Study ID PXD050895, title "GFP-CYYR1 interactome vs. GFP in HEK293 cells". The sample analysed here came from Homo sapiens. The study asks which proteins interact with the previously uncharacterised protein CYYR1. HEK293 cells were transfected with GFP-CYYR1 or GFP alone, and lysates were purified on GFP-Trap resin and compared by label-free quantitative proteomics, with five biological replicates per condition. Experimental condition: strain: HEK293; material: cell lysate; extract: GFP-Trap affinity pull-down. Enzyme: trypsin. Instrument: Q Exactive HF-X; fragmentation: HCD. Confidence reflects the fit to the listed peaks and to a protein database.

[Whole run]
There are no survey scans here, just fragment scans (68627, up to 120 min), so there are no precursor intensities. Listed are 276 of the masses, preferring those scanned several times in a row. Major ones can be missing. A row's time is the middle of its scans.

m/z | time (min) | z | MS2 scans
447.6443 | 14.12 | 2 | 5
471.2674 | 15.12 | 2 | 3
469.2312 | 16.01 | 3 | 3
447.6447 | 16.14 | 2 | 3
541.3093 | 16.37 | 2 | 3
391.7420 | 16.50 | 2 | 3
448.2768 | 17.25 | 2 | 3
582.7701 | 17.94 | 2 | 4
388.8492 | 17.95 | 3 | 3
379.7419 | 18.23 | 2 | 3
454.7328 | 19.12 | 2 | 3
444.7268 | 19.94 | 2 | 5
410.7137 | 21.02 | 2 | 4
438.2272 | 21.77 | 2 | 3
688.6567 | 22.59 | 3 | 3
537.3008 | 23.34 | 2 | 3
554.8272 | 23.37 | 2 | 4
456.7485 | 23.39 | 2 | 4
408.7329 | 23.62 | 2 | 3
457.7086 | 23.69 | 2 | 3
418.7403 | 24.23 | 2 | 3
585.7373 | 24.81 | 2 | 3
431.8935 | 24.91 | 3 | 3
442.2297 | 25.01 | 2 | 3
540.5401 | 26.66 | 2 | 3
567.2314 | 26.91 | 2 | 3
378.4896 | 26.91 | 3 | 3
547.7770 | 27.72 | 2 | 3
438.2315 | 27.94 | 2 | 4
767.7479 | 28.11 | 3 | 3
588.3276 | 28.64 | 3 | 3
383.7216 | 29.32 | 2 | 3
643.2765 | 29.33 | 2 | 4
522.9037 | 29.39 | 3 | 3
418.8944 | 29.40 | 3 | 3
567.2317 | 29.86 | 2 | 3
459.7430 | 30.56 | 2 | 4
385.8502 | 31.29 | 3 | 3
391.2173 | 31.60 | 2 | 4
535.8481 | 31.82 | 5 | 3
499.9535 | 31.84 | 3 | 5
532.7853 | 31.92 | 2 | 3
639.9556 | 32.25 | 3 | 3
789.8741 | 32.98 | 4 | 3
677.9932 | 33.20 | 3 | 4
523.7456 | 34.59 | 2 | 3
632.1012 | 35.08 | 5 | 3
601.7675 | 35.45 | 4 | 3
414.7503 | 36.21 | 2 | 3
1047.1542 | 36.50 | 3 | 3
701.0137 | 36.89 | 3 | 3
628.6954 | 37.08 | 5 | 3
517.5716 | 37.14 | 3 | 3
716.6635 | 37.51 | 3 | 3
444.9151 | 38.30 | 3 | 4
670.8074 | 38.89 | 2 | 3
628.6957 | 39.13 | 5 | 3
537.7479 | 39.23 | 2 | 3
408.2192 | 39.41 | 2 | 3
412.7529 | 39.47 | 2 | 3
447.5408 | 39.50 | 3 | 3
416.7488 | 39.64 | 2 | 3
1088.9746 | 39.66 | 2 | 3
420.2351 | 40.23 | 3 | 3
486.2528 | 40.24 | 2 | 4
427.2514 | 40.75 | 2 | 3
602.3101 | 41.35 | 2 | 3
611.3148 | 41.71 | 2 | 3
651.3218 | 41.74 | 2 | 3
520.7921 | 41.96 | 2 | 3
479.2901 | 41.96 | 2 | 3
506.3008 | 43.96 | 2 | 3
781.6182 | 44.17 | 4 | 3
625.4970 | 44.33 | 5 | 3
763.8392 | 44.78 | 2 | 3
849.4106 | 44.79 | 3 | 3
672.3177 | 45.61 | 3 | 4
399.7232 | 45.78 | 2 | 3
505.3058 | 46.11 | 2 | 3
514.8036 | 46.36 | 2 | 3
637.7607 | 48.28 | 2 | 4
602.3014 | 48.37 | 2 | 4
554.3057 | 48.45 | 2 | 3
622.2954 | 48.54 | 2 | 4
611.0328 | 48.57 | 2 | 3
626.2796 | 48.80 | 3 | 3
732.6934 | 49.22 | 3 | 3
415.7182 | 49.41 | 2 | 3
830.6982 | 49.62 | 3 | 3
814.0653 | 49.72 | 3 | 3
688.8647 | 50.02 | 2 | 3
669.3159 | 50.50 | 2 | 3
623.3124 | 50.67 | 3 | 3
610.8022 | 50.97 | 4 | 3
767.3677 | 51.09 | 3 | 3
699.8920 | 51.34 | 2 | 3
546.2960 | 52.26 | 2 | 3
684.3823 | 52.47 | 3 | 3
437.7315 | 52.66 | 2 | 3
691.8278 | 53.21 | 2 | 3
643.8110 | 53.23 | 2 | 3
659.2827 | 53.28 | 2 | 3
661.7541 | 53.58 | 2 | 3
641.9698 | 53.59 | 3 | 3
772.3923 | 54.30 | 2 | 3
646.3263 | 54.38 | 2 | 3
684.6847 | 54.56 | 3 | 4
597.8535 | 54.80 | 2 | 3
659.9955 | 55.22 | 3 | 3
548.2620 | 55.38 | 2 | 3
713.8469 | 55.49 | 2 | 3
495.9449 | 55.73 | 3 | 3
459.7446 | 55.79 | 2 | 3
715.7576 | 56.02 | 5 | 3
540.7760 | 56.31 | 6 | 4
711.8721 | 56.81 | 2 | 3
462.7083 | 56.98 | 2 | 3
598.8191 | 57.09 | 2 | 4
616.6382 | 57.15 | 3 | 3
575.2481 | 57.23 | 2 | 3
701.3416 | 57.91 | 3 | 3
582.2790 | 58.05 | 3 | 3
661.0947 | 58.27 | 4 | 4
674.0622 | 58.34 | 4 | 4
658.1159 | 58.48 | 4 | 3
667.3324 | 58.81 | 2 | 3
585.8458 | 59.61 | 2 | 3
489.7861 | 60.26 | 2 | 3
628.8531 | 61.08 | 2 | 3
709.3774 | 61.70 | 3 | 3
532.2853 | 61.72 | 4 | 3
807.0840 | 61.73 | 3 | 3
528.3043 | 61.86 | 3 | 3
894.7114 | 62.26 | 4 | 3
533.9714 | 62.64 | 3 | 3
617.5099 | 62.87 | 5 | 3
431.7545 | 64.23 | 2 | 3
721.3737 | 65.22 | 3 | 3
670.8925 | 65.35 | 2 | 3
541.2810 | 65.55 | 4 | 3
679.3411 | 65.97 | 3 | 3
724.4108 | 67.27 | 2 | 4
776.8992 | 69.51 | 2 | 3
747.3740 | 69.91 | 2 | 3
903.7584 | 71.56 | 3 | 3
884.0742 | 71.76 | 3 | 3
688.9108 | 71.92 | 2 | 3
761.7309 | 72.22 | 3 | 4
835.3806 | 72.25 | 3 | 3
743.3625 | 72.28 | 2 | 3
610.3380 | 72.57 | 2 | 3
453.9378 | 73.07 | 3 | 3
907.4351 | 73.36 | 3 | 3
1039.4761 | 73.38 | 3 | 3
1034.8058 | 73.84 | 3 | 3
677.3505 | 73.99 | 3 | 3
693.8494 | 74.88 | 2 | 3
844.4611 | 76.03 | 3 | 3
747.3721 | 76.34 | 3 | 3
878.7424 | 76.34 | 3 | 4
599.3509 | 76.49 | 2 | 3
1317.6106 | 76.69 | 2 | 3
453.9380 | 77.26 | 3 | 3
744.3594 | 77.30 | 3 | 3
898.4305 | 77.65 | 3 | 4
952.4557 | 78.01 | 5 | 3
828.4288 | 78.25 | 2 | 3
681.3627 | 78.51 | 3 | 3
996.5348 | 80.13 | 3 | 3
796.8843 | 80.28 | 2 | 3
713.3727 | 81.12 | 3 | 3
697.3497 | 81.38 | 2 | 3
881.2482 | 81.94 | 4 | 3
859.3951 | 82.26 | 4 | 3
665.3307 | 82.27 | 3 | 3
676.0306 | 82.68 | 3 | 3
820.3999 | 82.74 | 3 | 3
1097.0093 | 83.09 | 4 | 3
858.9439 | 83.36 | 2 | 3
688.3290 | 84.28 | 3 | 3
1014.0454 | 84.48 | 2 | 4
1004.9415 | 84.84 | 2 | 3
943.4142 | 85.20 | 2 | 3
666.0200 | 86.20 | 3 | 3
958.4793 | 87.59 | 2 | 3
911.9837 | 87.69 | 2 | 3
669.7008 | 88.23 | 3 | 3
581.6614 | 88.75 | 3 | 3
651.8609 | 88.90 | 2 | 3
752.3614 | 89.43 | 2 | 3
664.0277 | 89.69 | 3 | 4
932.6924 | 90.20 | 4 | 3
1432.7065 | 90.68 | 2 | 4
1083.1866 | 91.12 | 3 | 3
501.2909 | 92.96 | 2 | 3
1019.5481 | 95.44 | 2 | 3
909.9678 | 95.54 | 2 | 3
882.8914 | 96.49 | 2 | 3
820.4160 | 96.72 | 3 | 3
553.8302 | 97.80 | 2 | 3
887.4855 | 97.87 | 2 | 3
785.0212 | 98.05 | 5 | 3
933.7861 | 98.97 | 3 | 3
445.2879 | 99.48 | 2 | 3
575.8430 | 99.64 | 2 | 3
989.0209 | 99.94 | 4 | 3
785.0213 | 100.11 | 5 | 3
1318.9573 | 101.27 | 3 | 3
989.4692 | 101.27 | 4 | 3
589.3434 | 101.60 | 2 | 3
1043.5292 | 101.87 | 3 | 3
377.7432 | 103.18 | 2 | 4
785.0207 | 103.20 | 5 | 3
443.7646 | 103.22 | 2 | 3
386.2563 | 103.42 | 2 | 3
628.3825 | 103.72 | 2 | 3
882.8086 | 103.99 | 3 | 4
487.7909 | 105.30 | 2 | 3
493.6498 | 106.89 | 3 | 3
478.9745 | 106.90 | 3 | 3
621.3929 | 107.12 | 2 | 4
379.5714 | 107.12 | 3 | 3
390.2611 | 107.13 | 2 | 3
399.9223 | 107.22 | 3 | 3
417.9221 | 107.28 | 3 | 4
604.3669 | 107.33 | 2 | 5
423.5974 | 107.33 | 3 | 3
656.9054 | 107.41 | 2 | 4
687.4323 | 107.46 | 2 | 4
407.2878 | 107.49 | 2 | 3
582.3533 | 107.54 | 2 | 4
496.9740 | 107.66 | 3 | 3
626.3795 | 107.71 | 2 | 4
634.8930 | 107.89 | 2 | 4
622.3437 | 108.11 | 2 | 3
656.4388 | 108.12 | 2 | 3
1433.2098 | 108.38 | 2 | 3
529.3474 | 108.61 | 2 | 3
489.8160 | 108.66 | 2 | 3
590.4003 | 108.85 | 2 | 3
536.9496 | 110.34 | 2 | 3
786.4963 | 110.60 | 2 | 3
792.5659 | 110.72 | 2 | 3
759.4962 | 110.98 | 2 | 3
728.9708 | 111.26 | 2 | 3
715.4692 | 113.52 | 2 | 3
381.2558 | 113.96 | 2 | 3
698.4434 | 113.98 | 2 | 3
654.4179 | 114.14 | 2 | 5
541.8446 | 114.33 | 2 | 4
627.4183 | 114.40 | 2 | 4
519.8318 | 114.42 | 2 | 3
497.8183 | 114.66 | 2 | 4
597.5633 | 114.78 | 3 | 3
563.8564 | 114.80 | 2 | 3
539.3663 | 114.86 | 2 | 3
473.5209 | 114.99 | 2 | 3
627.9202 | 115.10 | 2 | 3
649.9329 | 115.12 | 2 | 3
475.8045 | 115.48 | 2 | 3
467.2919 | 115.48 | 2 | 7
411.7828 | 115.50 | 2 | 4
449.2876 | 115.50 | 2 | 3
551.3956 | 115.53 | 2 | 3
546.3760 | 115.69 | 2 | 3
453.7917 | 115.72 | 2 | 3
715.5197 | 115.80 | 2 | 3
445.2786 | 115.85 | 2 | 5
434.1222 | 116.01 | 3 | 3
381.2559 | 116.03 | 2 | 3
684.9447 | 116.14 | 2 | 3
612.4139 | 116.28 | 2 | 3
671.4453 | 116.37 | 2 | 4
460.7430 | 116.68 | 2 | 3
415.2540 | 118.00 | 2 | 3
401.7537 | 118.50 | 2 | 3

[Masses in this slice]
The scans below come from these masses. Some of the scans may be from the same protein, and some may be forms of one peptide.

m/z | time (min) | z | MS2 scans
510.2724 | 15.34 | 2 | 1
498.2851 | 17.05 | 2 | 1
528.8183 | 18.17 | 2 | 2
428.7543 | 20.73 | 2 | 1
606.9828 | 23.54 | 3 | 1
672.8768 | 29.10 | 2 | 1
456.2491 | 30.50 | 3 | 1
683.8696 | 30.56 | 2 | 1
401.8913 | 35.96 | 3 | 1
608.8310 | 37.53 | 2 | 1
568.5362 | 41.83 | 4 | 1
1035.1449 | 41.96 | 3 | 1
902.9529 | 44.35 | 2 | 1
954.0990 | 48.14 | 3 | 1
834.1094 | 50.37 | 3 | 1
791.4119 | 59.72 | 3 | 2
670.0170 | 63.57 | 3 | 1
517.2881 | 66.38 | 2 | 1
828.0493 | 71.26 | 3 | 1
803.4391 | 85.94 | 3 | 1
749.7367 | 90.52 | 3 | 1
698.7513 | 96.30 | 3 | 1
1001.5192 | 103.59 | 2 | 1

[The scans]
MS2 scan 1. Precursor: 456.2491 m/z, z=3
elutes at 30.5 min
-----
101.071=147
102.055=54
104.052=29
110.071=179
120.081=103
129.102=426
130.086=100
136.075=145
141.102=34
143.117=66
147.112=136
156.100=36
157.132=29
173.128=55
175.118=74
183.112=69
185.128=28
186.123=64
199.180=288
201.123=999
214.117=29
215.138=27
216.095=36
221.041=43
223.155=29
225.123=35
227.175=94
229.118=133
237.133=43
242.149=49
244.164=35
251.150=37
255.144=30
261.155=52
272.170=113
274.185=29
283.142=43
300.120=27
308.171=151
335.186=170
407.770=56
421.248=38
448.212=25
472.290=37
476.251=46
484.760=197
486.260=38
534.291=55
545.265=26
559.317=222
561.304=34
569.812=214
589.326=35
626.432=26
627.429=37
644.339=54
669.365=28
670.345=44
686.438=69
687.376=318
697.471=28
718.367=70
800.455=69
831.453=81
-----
Matched peaks: 102.055 = E immonium | 110.071 = H immonium | 129.102 = y1-H2O | 130.086 = y1-NH3 | 147.112 = y1 | 201.123 = a2 | 229.118 = b2 | 261.155 = y2 | 308.171 = internal AVH | 476.251 = y8-NH3 2+ | 484.760 = y8 2+ | 534.291 = y9 2+ | 561.304 = y10-NH3 2+ | 569.812 = y10 2+ | 589.326 = y5 | 718.367 = y6 | 831.453 = y7
Proposed peptide: DLAVHLEAEKNK, probability 0.99
Protein: Golgin subfamily A member 4 (GOLGA4, Q13439)

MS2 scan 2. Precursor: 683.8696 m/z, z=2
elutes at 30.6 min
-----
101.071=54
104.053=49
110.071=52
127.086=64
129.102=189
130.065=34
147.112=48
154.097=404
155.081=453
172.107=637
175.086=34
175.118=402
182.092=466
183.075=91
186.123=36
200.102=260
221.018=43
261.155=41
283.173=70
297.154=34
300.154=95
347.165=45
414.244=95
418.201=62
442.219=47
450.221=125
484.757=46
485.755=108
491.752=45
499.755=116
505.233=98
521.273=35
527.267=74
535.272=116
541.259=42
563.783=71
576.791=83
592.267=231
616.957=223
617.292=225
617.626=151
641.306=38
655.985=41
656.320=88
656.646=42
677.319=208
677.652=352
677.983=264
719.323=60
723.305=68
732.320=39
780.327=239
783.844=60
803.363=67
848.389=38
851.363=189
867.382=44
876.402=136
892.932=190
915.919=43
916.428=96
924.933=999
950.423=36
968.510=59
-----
Same neutral mass as scan 1, at another charge and at about the same time. Shared peaks include scan 1's y1, y2 and y8 2+.
Matched peaks: 110.071 = H immonium | 129.102 = y1-H2O | 147.112 = y1 | 261.155 = y2 | 300.154 = b3 | 484.757 = y8 2+ | 968.510 = y8
Proposed peptide: DLAVHLEAEKNK, probability 0.90
Protein: Golgin subfamily A member 4 (GOLGA4, Q13439)

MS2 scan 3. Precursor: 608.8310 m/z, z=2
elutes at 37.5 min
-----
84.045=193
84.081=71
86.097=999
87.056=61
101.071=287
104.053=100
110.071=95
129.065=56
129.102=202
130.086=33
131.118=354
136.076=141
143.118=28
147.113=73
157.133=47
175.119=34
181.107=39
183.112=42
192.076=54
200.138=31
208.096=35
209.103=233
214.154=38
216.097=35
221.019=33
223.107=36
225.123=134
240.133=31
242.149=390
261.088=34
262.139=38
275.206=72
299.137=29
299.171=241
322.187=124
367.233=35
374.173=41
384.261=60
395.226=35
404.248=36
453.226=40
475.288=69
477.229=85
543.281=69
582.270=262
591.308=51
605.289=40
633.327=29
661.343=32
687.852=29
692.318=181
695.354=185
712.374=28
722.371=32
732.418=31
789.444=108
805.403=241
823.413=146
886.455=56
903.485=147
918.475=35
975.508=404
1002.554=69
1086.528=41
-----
Matched peaks: 84.045 = Q-NH3 immonium | 84.081 = K-NH3 immonium | 86.097 = L/I immonium | 101.071 = Q immonium | 129.102 = y1-H2O | 130.086 = y1-NH3 | 147.113 = y1 | 214.154 = a2 | 216.097 = internal SQ | 225.123 = b2-NH3 | 242.149 = b2 | 262.139 = y2 | 299.171 = b3 | 395.226 = b4-NH3 | 477.229 = y4 | 543.281 = y10-H2O 2+ | 605.289 = y5 | 692.318 = y6 | 805.403 = y7 | 975.508 = y9
Proposed peptide: LQGILSQSQDK, probability 0.99
Protein: Golgin subfamily A member 4 (GOLGA4, Q13439)

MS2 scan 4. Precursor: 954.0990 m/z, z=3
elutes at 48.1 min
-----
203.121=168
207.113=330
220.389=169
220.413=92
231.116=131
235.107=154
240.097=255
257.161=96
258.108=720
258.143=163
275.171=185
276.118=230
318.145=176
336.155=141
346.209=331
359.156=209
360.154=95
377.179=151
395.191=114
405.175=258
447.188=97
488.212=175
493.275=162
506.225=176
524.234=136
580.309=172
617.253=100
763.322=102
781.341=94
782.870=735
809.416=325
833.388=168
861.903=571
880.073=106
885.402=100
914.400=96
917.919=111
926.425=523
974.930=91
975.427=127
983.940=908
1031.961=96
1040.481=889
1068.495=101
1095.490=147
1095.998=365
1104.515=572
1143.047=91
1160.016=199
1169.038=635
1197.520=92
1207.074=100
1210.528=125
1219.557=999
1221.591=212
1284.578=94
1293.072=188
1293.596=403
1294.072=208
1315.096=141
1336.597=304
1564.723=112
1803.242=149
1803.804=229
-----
Matched peaks: 207.113 = internal SF-CO | 235.107 = internal SF | 257.161 = y2-H2O | 258.108 = b3-H2O | 258.143 = y2-NH3 | 275.171 = y2 | 276.118 = b3 | 318.145 = internal SFT-H2O | 336.155 = internal SFT | 346.209 = y3 | 359.156 = internal TEQ | 405.175 = b4-H2O | 493.275 = y4 | 506.225 = b5-H2O | 524.234 = b5 | 580.309 = y5 | 763.322 = b7-H2O | 781.341 = b7 | 782.870 = y14 2+ | 809.416 = y7 | 833.388 = y15 2+ | 861.903 = y16 2+ | 917.919 = y17-NH3 2+ | 926.425 = y17 2+ | 974.930 = y18-H2O 2+ | 975.427 = y18-NH3 2+ | 983.940 = y18 2+ | 1031.961 = y19-NH3 2+ | 1040.481 = y19 2+ | 1068.495 = y10 | 1095.490 = y20-H2O 2+ | 1095.998 = y20-NH3 2+ | 1104.515 = y20 2+ | 1160.016 = y21-H2O 2+ | 1169.038 = y21 2+ | 1197.520 = y11 | 1219.557 = y22 2+ | 1293.072 = y23 2+ | 1336.597 = y24 2+ | 1564.723 = y14
Proposed peptide: TSSFTEQLDEGTPNRESGDTQSFAQK, probability 0.99
Protein: Golgin subfamily A member 4 (GOLGA4, Q13439)

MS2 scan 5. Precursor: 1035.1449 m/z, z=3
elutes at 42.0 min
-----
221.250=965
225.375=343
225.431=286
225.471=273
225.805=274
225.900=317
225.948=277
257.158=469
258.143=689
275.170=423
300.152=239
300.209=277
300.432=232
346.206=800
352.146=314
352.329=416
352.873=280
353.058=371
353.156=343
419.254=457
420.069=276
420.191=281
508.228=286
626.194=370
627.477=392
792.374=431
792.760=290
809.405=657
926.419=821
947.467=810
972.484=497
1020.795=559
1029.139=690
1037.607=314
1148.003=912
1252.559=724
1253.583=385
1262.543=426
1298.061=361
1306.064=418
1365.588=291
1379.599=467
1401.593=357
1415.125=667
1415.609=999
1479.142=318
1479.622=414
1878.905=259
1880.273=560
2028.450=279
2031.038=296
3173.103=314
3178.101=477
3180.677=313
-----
Compared with scan 4, the neutral mass is about 243.14 Da heavier. Shared peaks include that scan's y2, y3, y7 and y17 2+.
Matched peaks: 257.158 = y2-H2O | 258.143 = y2-NH3 | 275.170 = y2 | 346.206 = y3 | 792.374 = y7-NH3 | 809.405 = y7 | 926.419 = y17 2+ | 1029.139 = parent-H2O 3+ | 1148.003 = b21 2+ | 1252.559 = b11 | 1262.543 = b23 2+ | 1306.064 = b24 2+ | 1379.599 = b25 2+ | 1415.125 = b26 2+ | 1479.142 = b27 2+
Proposed peptide: SRTSSFTEQLDEGTPNRESGDTQSFAQK, probability 0.90
Protein: Golgin subfamily A member 4 (GOLGA4, Q13439)

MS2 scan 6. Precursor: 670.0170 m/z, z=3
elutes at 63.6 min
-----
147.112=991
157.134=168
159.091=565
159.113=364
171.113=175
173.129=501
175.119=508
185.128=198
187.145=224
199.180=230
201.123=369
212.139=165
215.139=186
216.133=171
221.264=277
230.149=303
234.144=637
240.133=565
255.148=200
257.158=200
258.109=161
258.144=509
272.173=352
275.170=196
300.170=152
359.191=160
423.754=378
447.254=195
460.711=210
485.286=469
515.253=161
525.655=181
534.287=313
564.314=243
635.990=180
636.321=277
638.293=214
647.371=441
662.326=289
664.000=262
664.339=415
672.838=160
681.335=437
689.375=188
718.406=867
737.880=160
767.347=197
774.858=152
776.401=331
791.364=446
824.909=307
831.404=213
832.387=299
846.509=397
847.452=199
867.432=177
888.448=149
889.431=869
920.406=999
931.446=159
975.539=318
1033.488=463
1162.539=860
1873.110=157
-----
Matched peaks: 147.112 = y1 | 157.134 = internal AL-CO | 173.129 = internal LS-CO | 185.128 = internal AL | 201.123 = internal LS | 257.158 = y2-H2O | 258.144 = y2-NH3 | 275.170 = y2 | 423.754 = y8 2+ | 447.254 = y4 | 460.711 = b8 2+ | 515.253 = b5 | 534.287 = y5 | 647.371 = y6 | 662.326 = b6 | 664.339 = parent-NH3 3+ | 681.335 = b12 2+ | 718.406 = y7 | 737.880 = b13 2+ | 791.364 = b7 | 846.509 = y8 | 867.432 = b16 2+ | 920.406 = b8 | 975.539 = y9 | 1033.488 = b9 | 1162.539 = b10
Proposed peptide: SERAAFEELEKALSTAQK, probability 0.99
Protein: Golgin subfamily A member 4 (GOLGA4, Q13439)

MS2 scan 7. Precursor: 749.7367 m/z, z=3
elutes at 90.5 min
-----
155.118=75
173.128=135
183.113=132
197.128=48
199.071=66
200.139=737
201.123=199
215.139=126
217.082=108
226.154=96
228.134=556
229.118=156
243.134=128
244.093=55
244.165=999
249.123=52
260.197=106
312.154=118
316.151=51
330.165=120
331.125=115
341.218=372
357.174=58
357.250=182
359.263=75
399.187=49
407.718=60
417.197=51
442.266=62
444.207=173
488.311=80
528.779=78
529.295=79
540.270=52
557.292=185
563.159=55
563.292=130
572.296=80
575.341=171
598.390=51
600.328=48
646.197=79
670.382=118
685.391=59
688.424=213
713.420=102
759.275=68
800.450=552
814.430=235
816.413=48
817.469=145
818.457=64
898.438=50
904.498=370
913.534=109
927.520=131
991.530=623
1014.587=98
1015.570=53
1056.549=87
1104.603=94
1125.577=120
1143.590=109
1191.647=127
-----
Matched peaks: 199.071 = internal ES-H2O | 201.123 = a2 | 215.139 = internal EL-CO | 217.082 = internal ES | 229.118 = b2 | 243.134 = internal EL | 260.197 = y2 | 312.154 = internal LES-H2O | 316.151 = internal SEV | 330.165 = internal LES | 359.263 = y3 | 407.718 = b7 2+ | 417.197 = internal ESLS | 488.311 = y4 | 528.779 = b9 2+ | 563.292 = b10-H2O 2+ | 572.296 = b10 2+ | 575.341 = y5 | 685.391 = b6 | 688.424 = y6 | 800.450 = y7-NH3 | 814.430 = b7 | 817.469 = y7 | 904.498 = y8 | 927.520 = b8 | 991.530 = y9 | 1056.549 = b9 | 1104.603 = y10 | 1125.577 = b10-H2O | 1143.590 = b10 | 1191.647 = y11
Proposed peptide: LDVKQTELESLSSELSEVLK, probability 0.99
Protein: Golgin subfamily A member 4 (GOLGA4, Q13439)

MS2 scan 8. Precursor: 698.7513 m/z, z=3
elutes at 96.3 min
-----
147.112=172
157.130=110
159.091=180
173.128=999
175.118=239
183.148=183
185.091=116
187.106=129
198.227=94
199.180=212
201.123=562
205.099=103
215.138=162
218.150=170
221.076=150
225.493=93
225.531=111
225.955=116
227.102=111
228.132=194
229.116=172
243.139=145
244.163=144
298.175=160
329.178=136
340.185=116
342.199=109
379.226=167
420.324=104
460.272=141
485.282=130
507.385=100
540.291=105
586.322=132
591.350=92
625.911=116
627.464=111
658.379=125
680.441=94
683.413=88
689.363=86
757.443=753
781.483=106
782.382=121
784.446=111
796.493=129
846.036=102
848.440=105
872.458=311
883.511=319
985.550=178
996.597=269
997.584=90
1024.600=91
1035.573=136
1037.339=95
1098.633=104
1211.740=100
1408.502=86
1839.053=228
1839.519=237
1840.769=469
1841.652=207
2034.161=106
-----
Matched peaks: 147.112 = y1 | 173.128 = a2 | 201.123 = b2 | 218.150 = y2 | 298.175 = internal PSI | 329.178 = y3-H2O | 342.199 = internal LID | 379.226 = y7 2+ | 460.272 = y4 | 757.443 = y7 | 784.446 = b7 | 872.458 = y8 | 883.511 = b8 | 985.550 = y9 | 996.597 = b9 | 1098.633 = y10 | 1211.740 = y11
Proposed peptide: SLIDLNKVILLDPSIIEAK, probability 0.99
Protein: Sperm-associated antigen 1 (SPAG1, Q07617)

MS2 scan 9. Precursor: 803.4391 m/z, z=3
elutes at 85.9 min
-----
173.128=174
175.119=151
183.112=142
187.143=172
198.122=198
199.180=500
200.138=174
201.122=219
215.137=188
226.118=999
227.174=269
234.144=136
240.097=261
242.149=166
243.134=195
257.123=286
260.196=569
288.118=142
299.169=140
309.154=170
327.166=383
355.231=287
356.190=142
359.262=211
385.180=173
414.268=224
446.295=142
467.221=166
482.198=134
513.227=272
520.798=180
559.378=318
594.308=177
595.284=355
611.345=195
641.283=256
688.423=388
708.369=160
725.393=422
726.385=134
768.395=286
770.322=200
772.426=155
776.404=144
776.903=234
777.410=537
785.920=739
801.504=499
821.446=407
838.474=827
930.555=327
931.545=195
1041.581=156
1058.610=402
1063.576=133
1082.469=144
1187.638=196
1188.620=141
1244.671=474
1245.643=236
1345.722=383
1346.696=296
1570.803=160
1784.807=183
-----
Matched peaks: 173.128 = internal SL-CO | 183.112 = internal SL-H2O | 198.122 = internal PQ-CO | 199.180 = a2 | 201.122 = internal SL | 215.137 = internal EL-CO | 226.118 = internal PQ | 227.174 = b2 | 242.149 = internal LQ | 243.134 = internal EL | 257.123 = internal QQ | 260.196 = y2 | 288.118 = internal TGE | 309.154 = internal PQT-H2O | 327.166 = internal PQT | 355.231 = b3 | 356.190 = internal QNL | 359.262 = y3 | 385.180 = internal QQQ | 513.227 = internal PQTGE | 520.798 = y9-H2O 2+ | 559.378 = y5 | 611.345 = b5 | 641.283 = internal PQTGEQ | 688.423 = y6 | 708.369 = b6-NH3 | 725.393 = b6 | 776.903 = y14-H2O 2+ | 777.410 = y14-NH3 2+ | 785.920 = y14 2+ | 801.504 = y7 | 821.446 = b7-NH3 | 838.474 = b7 | 930.555 = y8 | 1041.581 = y9-NH3 | 1058.610 = y9 | 1063.576 = b9 | 1187.638 = y10 | 1244.671 = y11 | 1345.722 = y12 | 1570.803 = y14
Proposed peptide: LLQQQNLPQTGEQELESLVLK, probability 0.99
Protein: Phosphatidylinositol 3,4,5-trisphosphate 5-phosphatase 2 (INPPL1, O15357)

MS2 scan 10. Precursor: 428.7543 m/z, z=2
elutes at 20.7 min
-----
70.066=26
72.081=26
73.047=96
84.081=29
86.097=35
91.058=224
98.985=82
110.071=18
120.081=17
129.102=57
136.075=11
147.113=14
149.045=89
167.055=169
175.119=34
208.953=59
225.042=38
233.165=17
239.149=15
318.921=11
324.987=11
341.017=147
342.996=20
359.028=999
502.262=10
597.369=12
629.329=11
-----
Matched peaks: 70.066 = P immonium | 72.081 = V immonium | 175.119 = y1 | 239.149 = b2-NH3 | 502.262 = y4
Proposed peptide: VRVPTER, probability 0.90
Protein: Phosphatidylinositol 3,4,5-trisphosphate 5-phosphatase 2 (INPPL1, O15357)

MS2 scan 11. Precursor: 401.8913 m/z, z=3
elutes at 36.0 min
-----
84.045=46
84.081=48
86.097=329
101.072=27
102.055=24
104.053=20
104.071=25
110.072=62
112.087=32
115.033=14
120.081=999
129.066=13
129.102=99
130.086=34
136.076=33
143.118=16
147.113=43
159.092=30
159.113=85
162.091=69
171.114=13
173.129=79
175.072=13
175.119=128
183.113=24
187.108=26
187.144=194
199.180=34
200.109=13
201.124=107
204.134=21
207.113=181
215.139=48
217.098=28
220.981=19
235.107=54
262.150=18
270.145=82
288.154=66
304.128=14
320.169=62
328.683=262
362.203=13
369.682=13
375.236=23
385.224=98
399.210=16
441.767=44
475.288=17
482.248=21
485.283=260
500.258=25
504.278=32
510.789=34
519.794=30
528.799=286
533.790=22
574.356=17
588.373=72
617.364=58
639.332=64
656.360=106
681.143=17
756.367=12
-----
Matched peaks: 86.097 = L/I immonium | 112.087 = R-NH3 immonium | 120.081 = F immonium | 173.129 = internal SL-CO | 175.072 = internal SS | 175.119 = y1 | 183.113 = internal SL-H2O | 201.124 = internal SL | 207.113 = a2 | 217.098 = b2-H2O | 235.107 = b2 | 270.145 = internal SSL-H2O | 288.154 = internal SSL | 304.128 = b3-H2O | 320.169 = y6-NH3 2+ | 328.683 = y6 2+ | 385.224 = y7 2+ | 441.767 = y8 2+ | 482.248 = internal PGGNR | 485.283 = y9 2+ | 519.794 = y10-H2O 2+ | 528.799 = y10 2+ | 639.332 = y6-NH3 | 656.360 = y6
Proposed peptide: FSSLLPGGNRR, probability 0.99
Protein: Snurportin-1 (SNUPN, O95149)

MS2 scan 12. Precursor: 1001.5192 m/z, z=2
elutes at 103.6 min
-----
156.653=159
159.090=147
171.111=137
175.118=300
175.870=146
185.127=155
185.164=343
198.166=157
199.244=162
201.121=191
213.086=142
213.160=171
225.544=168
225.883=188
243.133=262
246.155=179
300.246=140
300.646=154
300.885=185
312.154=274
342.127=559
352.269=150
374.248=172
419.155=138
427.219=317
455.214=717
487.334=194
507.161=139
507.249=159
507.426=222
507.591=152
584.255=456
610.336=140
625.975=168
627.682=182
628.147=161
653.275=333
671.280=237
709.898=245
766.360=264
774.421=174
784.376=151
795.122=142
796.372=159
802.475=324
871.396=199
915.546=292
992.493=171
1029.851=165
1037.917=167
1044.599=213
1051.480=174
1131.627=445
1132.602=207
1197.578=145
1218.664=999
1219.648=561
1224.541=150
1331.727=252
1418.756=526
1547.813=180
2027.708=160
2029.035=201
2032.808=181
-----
Matched peaks: 175.118 = y1 | 185.164 = internal VL-CO | 201.121 = internal SL | 213.086 = b2 | 213.160 = internal VL | 243.133 = internal EL | 246.155 = y2 | 342.127 = b3 | 374.248 = y3 | 427.219 = a4 | 455.214 = b4 | 487.334 = y4 | 584.255 = b5 | 653.275 = b6-H2O | 671.280 = b6 | 709.898 = y13 2+ | 766.360 = b7-H2O | 774.421 = y14 2+ | 784.376 = b7 | 802.475 = y7 | 871.396 = b8 | 915.546 = y8 | 992.493 = parent-H2O 2+ | 1044.599 = y9 | 1131.627 = y10 | 1218.664 = y11 | 1331.727 = y12 | 1418.756 = y13 | 1547.813 = y14
Proposed peptide: [Gln->pyro-Glu]-QTELESLSSELSEVLKAR, probability 0.99
Protein: Golgin subfamily A member 4 (GOLGA4, Q13439)

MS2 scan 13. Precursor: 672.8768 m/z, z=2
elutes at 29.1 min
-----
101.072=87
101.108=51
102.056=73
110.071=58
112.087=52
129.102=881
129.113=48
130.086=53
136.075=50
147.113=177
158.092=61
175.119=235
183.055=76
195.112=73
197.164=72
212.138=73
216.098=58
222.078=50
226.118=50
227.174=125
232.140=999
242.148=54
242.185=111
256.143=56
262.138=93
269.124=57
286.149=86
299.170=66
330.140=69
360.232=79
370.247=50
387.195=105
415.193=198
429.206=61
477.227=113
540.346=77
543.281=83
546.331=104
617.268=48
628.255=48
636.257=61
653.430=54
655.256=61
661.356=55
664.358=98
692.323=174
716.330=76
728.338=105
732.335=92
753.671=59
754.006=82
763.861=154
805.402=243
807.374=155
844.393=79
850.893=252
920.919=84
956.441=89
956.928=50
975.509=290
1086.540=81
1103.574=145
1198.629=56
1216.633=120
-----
Compared with scan 3, this peptide measures about 128.09 Da heavier. Shared peaks include that scan's y1, y2, y4, y6, y7 and y9. Shifted by that mass: scan 3's b2 to 370.247 (b3 here).
Matched peaks: 101.072 = Q immonium | 101.108 = a1 | 129.102 = y1-H2O | 130.086 = y1-NH3 | 147.113 = y1 | 242.185 = b2 | 262.138 = y2 | 299.170 = internal LQG | 370.247 = b3 | 477.227 = y4 | 540.346 = b5 | 543.281 = y10-H2O 2+ | 653.430 = b6 | 664.358 = parent-NH3 2+ | 692.323 = y6 | 805.402 = y7 | 975.509 = y9 | 1086.540 = y10-NH3 | 1103.574 = y10 | 1198.629 = b11 | 1216.633 = y11
Proposed peptide: KLQGILSQSQDK, probability 0.99
Protein: Golgin subfamily A member 4 (GOLGA4, Q13439)

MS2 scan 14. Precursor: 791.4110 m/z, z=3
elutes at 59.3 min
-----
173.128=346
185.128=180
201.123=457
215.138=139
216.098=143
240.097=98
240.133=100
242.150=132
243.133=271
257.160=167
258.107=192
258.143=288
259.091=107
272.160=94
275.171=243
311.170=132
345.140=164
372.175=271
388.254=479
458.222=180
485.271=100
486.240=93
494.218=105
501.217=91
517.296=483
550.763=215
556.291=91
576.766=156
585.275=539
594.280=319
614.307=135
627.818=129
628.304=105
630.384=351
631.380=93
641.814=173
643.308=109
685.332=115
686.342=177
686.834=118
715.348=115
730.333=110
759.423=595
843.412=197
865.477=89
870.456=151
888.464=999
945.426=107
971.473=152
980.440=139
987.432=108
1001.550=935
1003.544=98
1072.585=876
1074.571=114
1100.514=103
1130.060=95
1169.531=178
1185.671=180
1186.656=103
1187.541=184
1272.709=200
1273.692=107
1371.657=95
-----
Matched peaks: 173.128 = a2 | 185.128 = internal LA | 201.123 = b2 | 215.138 = internal LE-CO | 216.098 = internal SQ | 240.097 = internal QE-H2O | 242.150 = internal LQ | 243.133 = internal LE | 257.160 = y2-H2O | 258.107 = internal QE | 258.143 = y2-NH3 | 259.091 = internal EE | 272.160 = internal SLA | 275.171 = y2 | 311.170 = b3-H2O | 345.140 = internal SQE | 372.175 = internal LEE | 388.254 = y3 | 458.222 = b4 | 486.240 = b8 2+ | 501.217 = internal EELE | 517.296 = y4 | 550.763 = b9 2+ | 585.275 = b10-H2O 2+ | 594.280 = b10 2+ | 630.384 = y5 | 641.814 = b11-H2O 2+ | 686.342 = b12 2+ | 715.348 = b6 | 759.423 = y6 | 843.412 = b7 | 870.456 = y7-H2O | 888.464 = y7 | 971.473 = b8 | 1001.550 = y8 | 1072.585 = y9 | 1100.514 = b9 | 1130.060 = y19 2+ | 1169.531 = b10-H2O | 1185.671 = y10 | 1187.541 = b10 | 1272.709 = y11 | 1371.657 = b12
Proposed peptide: ISQEKEQQESLALEELELQK, probability 0.99
Protein: Golgin subfamily A member 4 (GOLGA4, Q13439)

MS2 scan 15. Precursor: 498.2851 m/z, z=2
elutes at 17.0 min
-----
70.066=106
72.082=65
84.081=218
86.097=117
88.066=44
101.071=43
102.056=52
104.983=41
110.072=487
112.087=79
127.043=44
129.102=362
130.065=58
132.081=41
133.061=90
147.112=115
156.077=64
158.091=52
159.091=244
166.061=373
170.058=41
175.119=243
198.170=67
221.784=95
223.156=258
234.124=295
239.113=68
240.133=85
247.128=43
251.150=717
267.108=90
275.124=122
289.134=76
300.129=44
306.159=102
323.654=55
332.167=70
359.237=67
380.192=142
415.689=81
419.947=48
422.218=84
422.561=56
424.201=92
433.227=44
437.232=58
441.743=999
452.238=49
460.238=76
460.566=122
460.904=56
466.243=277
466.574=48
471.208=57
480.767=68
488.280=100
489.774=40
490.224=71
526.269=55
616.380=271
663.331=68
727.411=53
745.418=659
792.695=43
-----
Matched peaks: 84.081 = K-NH3 immonium | 86.097 = L/I immonium | 102.056 = E immonium | 110.072 = H immonium | 112.087 = R-NH3 immonium | 158.091 = y1-NH3 | 175.119 = y1 | 223.156 = a2 | 239.113 = internal HE-CO | 251.150 = b2 | 267.108 = internal HE | 359.237 = y3 | 380.192 = b3 | 433.227 = y7-NH3 2+ | 441.743 = y7 2+ | 488.280 = y4 | 489.774 = parent-NH3 2+ | 616.380 = y5 | 727.411 = y6-H2O | 745.418 = y6
Proposed peptide: LHEKELAR, probability 0.99
Protein: Golgin subfamily A member 4 (GOLGA4, Q13439)

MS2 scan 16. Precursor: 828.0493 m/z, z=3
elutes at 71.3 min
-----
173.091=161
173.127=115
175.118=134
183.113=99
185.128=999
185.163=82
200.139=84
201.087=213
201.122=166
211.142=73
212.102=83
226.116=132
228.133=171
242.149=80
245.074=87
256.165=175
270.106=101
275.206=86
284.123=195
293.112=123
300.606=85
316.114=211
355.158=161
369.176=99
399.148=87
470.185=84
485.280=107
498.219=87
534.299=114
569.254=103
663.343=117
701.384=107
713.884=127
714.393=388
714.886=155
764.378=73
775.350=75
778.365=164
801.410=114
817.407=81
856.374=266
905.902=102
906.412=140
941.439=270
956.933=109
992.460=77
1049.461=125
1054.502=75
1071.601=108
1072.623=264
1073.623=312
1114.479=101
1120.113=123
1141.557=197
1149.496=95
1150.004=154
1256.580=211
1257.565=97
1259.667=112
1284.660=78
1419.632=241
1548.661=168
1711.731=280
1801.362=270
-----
Matched peaks: 185.128 = b2 | 256.165 = b3 | 275.206 = y2 | 534.299 = y4 | 663.343 = y5 | 778.365 = y6 | 856.374 = y13 2+ | 905.902 = y14 2+ | 941.439 = y7 | 1049.461 = y17 2+ | 1054.502 = y8 | 1141.557 = y9 | 1149.496 = y19 2+ | 1150.004 = y19 2+ M+1 | 1256.580 = y10 | 1419.632 = y11 | 1548.661 = y12 | 1711.731 = y13
Proposed peptide: ALAEDATVYEYDSIYDEMQKK, probability 0.99
Protein: Nuclear speckle splicing regulatory protein 1 (NSRP1, Q9H0G5)

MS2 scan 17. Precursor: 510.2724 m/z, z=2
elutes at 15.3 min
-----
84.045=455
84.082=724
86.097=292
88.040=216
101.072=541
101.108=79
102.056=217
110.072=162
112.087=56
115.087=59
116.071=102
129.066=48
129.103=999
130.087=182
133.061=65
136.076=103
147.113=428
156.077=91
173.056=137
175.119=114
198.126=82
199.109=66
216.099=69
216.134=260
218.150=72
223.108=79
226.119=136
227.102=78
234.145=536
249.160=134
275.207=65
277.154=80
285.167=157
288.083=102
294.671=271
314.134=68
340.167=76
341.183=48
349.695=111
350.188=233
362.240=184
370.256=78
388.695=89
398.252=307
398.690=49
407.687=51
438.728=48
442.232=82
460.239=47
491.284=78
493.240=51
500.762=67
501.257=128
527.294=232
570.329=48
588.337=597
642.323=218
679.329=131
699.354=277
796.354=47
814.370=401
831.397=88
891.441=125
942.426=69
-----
Matched peaks: 84.045 = E-H2O immonium | 84.082 = K-NH3 immonium | 86.097 = L/I immonium | 101.072 = Q immonium | 101.108 = a1 | 102.056 = E immonium | 129.103 = y1-H2O | 130.087 = y1-NH3 | 147.113 = y1 | 198.126 = b2-H2O | 199.109 = b2-NH3 | 216.134 = b2 | 218.150 = y2 | 294.671 = y5 2+ | 350.188 = y6-H2O 2+ | 442.232 = internal EQIA | 570.329 = y5-H2O | 588.337 = y5 | 891.441 = y8
Proposed peptide: KSSEEQIAK, probability 0.99
Protein: Golgin subfamily A member 4 (GOLGA4, Q13439)

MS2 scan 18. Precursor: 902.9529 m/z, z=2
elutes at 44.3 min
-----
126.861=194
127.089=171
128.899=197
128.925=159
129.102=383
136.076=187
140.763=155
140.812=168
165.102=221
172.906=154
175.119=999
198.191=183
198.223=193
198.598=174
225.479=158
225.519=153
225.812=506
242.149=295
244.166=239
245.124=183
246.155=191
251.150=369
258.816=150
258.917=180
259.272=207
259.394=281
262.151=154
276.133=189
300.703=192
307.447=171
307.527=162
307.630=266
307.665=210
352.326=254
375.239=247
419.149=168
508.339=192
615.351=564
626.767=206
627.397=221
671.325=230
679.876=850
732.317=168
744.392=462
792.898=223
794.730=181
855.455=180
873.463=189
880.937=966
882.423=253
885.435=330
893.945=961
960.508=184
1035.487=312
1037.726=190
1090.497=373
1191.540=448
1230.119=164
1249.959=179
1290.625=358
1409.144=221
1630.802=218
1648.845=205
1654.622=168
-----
Matched peaks: 175.119 = y1 | 245.124 = y2-NH3 | 262.151 = y2 | 375.239 = y3 | 615.351 = y10 2+ | 679.876 = y11 2+ | 732.317 = b6 | 744.392 = y12 2+ | 855.455 = y7-H2O | 893.945 = parent-H2O 2+ | 960.508 = y8 | 1630.802 = b14
Proposed peptide: TSEEERISLQQELSR, probability 0.99
Protein: Golgin subfamily A member 4 (GOLGA4, Q13439)

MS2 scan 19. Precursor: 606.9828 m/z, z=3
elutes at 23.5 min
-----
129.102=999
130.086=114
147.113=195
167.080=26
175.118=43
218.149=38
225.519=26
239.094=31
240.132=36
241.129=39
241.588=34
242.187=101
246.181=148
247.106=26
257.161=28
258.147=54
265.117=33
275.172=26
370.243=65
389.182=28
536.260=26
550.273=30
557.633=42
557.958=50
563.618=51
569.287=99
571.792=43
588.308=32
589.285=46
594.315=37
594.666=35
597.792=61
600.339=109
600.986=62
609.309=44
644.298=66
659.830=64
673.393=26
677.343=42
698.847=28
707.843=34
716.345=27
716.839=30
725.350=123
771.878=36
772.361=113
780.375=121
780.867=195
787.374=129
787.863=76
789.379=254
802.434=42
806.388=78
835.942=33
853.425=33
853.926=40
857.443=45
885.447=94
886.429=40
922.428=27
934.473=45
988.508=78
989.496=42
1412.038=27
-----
Matched peaks: 129.102 = y1-H2O | 130.086 = y1-NH3 | 147.113 = y1 | 242.187 = b2 | 257.161 = y2-H2O | 258.147 = y2-NH3 | 275.172 = y2 | 370.243 = b3 | 550.273 = y9-NH3 2+ | 569.287 = y14 3+ | 600.986 = parent-H2O 3+ | 609.309 = y10 2+ | 659.830 = y11 2+ | 673.393 = y5 | 716.345 = y12-H2O 2+ | 716.839 = y12-NH3 2+ | 725.350 = y12 2+ | 780.375 = y13-H2O 2+ | 780.867 = y13-NH3 2+ | 789.379 = y13 2+ | 802.434 = y6 | 853.425 = y14 2+ | 853.926 = y14 2+ M+1 | 988.508 = y8
Proposed peptide: IKQMTTQGEELREQK, probability 0.99
Protein: Golgin subfamily A member 4 (GOLGA4, Q13439)

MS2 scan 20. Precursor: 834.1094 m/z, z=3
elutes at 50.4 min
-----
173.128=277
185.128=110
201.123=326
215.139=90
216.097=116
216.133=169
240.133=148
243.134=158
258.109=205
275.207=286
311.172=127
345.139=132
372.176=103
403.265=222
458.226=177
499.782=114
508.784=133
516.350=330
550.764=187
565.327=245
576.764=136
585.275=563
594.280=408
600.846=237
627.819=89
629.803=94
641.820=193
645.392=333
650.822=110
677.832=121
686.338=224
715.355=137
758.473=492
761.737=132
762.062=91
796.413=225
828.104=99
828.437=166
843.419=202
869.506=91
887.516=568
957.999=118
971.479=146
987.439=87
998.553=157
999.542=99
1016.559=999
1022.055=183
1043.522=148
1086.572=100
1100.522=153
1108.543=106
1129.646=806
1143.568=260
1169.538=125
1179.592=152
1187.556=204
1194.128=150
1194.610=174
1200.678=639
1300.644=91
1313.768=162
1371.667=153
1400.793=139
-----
Against scan 14, the neutral mass is about 128.10 Da heavier. Shared peaks include scan 14's b7, b8, b9, b9 2+, b10, b10 2+, b12 and b12 2+. Shifted by that mass: scan 14's y2 to 403.265 (y3 here), y3 to 516.350 (y4 here), y4 to 645.392 (y5 here), y5 to 758.473 (y6 here), y6 to 887.516 (y7 here).
Matched peaks: 173.128 = a2 | 185.128 = internal LA | 201.123 = b2 | 215.139 = internal LE-CO | 216.097 = internal SQ | 243.134 = internal LE | 258.109 = internal QE | 275.207 = y2 | 311.172 = b3-H2O | 345.139 = internal SQE | 372.176 = internal LEE | 403.265 = y3 | 458.226 = b4 | 499.782 = y8-H2O 2+ | 508.784 = y8 2+ | 516.350 = y4 | 550.764 = b9 2+ | 565.327 = y9 2+ | 585.275 = b10-H2O 2+ | 594.280 = b10 2+ | 600.846 = y10 2+ | 641.820 = b11-H2O 2+ | 645.392 = y5 | 650.822 = b11 2+ | 677.832 = b12-NH3 2+ | 686.338 = b12 2+ | 715.355 = b6 | 758.473 = y6 | 796.413 = y20 3+ | 828.104 = parent-H2O 3+ | 828.437 = parent-NH3 3+ | 843.419 = b7 | 869.506 = y7-H2O | 887.516 = y7 | 957.999 = y16 2+ | 971.479 = b8 | 998.553 = y8-H2O | 999.542 = y8-NH3 | 1016.559 = y8 | 1022.055 = y17 2+ | 1086.572 = y18 2+ | 1100.522 = b9 | 1129.646 = y9 | 1169.538 = b10-H2O | 1187.556 = b10 | 1194.128 = y20 2+ | 1200.678 = y10 | 1300.644 = b11 | 1313.768 = y11 | 1371.667 = b12 | 1400.793 = y12
Proposed peptide: ISQEKEQQESLALEELELQKK, probability 0.99
Protein: Golgin subfamily A member 4 (GOLGA4, Q13439)

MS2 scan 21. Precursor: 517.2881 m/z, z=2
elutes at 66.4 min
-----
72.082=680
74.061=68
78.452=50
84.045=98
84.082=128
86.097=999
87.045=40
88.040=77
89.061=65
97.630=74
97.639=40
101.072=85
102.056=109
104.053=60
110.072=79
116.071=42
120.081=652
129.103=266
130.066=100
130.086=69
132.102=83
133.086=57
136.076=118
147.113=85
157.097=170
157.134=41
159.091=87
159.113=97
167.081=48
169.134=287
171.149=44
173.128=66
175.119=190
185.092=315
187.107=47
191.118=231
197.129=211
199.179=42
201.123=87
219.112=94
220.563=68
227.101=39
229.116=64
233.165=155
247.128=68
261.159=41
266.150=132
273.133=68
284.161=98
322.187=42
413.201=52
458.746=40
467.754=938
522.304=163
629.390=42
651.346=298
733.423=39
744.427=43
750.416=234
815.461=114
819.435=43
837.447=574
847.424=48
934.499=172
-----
Matched peaks: 72.082 = V immonium | 84.045 = E-H2O immonium | 86.097 = L/I immonium | 102.056 = E immonium | 120.081 = F immonium | 157.097 = internal PS-CO | 159.113 = internal SV-CO | 167.081 = internal PS-H2O | 169.134 = a2 | 173.128 = internal SL-CO | 175.119 = y1 | 185.092 = internal PS | 187.107 = internal SV | 197.129 = b2 | 201.123 = internal SL | 229.116 = internal VE | 233.165 = internal LF-CO | 261.159 = internal LF | 266.150 = b3-H2O | 284.161 = b3 | 322.187 = y2 | 413.201 = internal PSVE | 458.746 = y8-H2O 2+ | 467.754 = y8 2+ | 522.304 = y4 | 651.346 = y5 | 750.416 = y6 | 819.435 = y7-H2O | 837.447 = y7 | 934.499 = y8
Proposed peptide: VPSVESLFR, probability 0.99
Protein: Golgin subfamily A member 4 (GOLGA4, Q13439)

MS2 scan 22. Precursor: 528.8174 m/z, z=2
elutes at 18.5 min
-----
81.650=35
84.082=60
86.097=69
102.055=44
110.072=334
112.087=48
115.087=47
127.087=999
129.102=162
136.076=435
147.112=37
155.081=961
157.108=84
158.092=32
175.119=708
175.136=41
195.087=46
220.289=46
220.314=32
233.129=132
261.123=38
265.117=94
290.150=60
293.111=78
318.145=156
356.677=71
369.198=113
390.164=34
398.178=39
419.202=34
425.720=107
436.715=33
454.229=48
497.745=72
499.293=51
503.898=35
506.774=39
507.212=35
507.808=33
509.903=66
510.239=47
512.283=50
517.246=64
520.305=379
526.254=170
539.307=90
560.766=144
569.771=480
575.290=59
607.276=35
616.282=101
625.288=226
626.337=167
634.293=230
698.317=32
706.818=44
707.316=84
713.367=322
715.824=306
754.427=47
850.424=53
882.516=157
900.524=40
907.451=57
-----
Matched peaks: 84.082 = K-NH3 immonium | 86.097 = L/I immonium | 102.055 = E immonium | 112.087 = R-NH3 immonium | 157.108 = y1-H2O | 158.092 = y1-NH3 | 175.119 = y1 | 369.198 = b6-NH3 2+ | 510.239 = b4-H2O | 520.305 = parent-NH3 2+ | 754.427 = b6 | 882.516 = b7 | 900.524 = y7
Proposed peptide: RQENLLKR, probability 0.80
Protein: Golgin subfamily A member 4 (GOLGA4, Q13439), if the peptide is right

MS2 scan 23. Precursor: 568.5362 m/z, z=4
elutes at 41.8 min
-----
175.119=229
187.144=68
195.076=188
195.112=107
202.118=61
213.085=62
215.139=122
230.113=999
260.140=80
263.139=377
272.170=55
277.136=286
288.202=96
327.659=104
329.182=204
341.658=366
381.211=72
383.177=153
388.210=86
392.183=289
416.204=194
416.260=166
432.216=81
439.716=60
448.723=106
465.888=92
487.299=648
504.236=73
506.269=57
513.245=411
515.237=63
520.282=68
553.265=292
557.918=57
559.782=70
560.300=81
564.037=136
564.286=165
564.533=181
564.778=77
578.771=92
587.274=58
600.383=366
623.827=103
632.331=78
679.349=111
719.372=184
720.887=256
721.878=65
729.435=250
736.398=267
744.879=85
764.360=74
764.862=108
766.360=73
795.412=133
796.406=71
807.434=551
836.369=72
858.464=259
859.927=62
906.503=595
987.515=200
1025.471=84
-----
Matched peaks: 175.119 = y1 | 187.144 = internal TL-CO | 215.139 = internal TL | 260.140 = internal MK | 277.136 = b4 2+ | 288.202 = y2 | 341.658 = b5 2+ | 383.177 = b6-H2O 2+ | 388.210 = a3 | 392.183 = b6 2+ | 416.204 = b3 | 416.260 = y3 | 439.716 = b7-H2O 2+ | 448.723 = b7 2+ | 487.299 = y4 | 504.236 = b8-H2O 2+ | 513.245 = b8 2+ | 553.265 = b4 | 557.918 = b13 3+ | 564.037 = parent-H2O 4+ | 564.286 = parent-NH3 4+ | 564.533 = parent-NH3 4+ M+1 | 578.771 = b9 2+ | 600.383 = y5 | 623.827 = y10 2+ | 679.349 = y11-H2O 2+ | 729.435 = y6 | 744.879 = y12 2+ | 795.412 = y13 2+ | 836.369 = b13 2+ | 858.464 = y7 | 859.927 = y14 2+ | 987.515 = y8 | 1025.471 = b8
Proposed peptide: RQMHETLEMKEEEIAQLR, probability 0.99
Protein: Golgin subfamily A member 4 (GOLGA4, Q13439)
Probably mixed in: TQVAGGQLSFK (2+, m/z 568.31): 230.113 = b2 | 329.182 = b3 | 381.211 = y3 | 736.398 = y7 | 807.434 = y8 | 906.503 = y9

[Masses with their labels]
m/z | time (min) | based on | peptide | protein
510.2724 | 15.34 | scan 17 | KSSEEQIAK | GOLGA4
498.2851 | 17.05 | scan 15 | LHEKELAR | GOLGA4
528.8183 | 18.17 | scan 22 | RQENLLKR (uncertain) | GOLGA4, if the peptide is right
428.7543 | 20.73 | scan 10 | VRVPTER | INPPL1
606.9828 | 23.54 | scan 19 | IKQMTTQGEELREQK | GOLGA4
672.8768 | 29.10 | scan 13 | KLQGILSQSQDK | GOLGA4
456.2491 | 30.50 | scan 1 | DLAVHLEAEKNK | GOLGA4
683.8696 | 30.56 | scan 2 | DLAVHLEAEKNK | GOLGA4
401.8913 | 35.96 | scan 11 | FSSLLPGGNRR | SNUPN
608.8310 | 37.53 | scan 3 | LQGILSQSQDK | GOLGA4
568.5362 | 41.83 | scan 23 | RQMHETLEMKEEEIAQLR | GOLGA4
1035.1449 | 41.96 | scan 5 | SRTSSFTEQLDEGTPNRESGDTQSFAQK | GOLGA4
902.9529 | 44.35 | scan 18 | TSEEERISLQQELSR | GOLGA4
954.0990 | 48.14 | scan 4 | TSSFTEQLDEGTPNRESGDTQSFAQK | GOLGA4
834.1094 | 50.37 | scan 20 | ISQEKEQQESLALEELELQKK | GOLGA4
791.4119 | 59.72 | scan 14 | ISQEKEQQESLALEELELQK | GOLGA4
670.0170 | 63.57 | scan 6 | SERAAFEELEKALSTAQK | GOLGA4
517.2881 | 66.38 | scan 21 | VPSVESLFR | GOLGA4
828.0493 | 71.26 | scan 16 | ALAEDATVYEYDSIYDEMQKK | NSRP1
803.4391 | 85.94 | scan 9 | LLQQQNLPQTGEQELESLVLK | INPPL1
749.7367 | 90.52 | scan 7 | LDVKQTELESLSSELSEVLK | GOLGA4
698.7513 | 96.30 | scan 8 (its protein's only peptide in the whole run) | SLIDLNKVILLDPSIIEAK | SPAG1 (rests on one peptide)
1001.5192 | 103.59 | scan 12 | [Gln->pyro-Glu]-QTELESLSSELSEVLKAR | GOLGA4

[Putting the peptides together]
- Scans 1, 2, 3, 4, 5, 6, 7, 12, 13, 14, 15, 17, 18, 19, 20, 21 and 23: 16 peptides of Golgin subfamily A member 4 (GOLGA4, Q13439). These scans cover residues 37-64, 69-77, 173-184, 371-388, 391-405, 408-425, 447-461, 472-480, 484-491, 525-545, 589-600 and 679-700 of its 2230 residues. Scan 22 may belong here too.
- Scans 9 and 10: 2 peptides of Phosphatidylinositol 3,4,5-trisphosphate 5-phosphatase 2 (INPPL1, O15357). These scans cover residues 247-267 and 872-878 of its 1258 residues.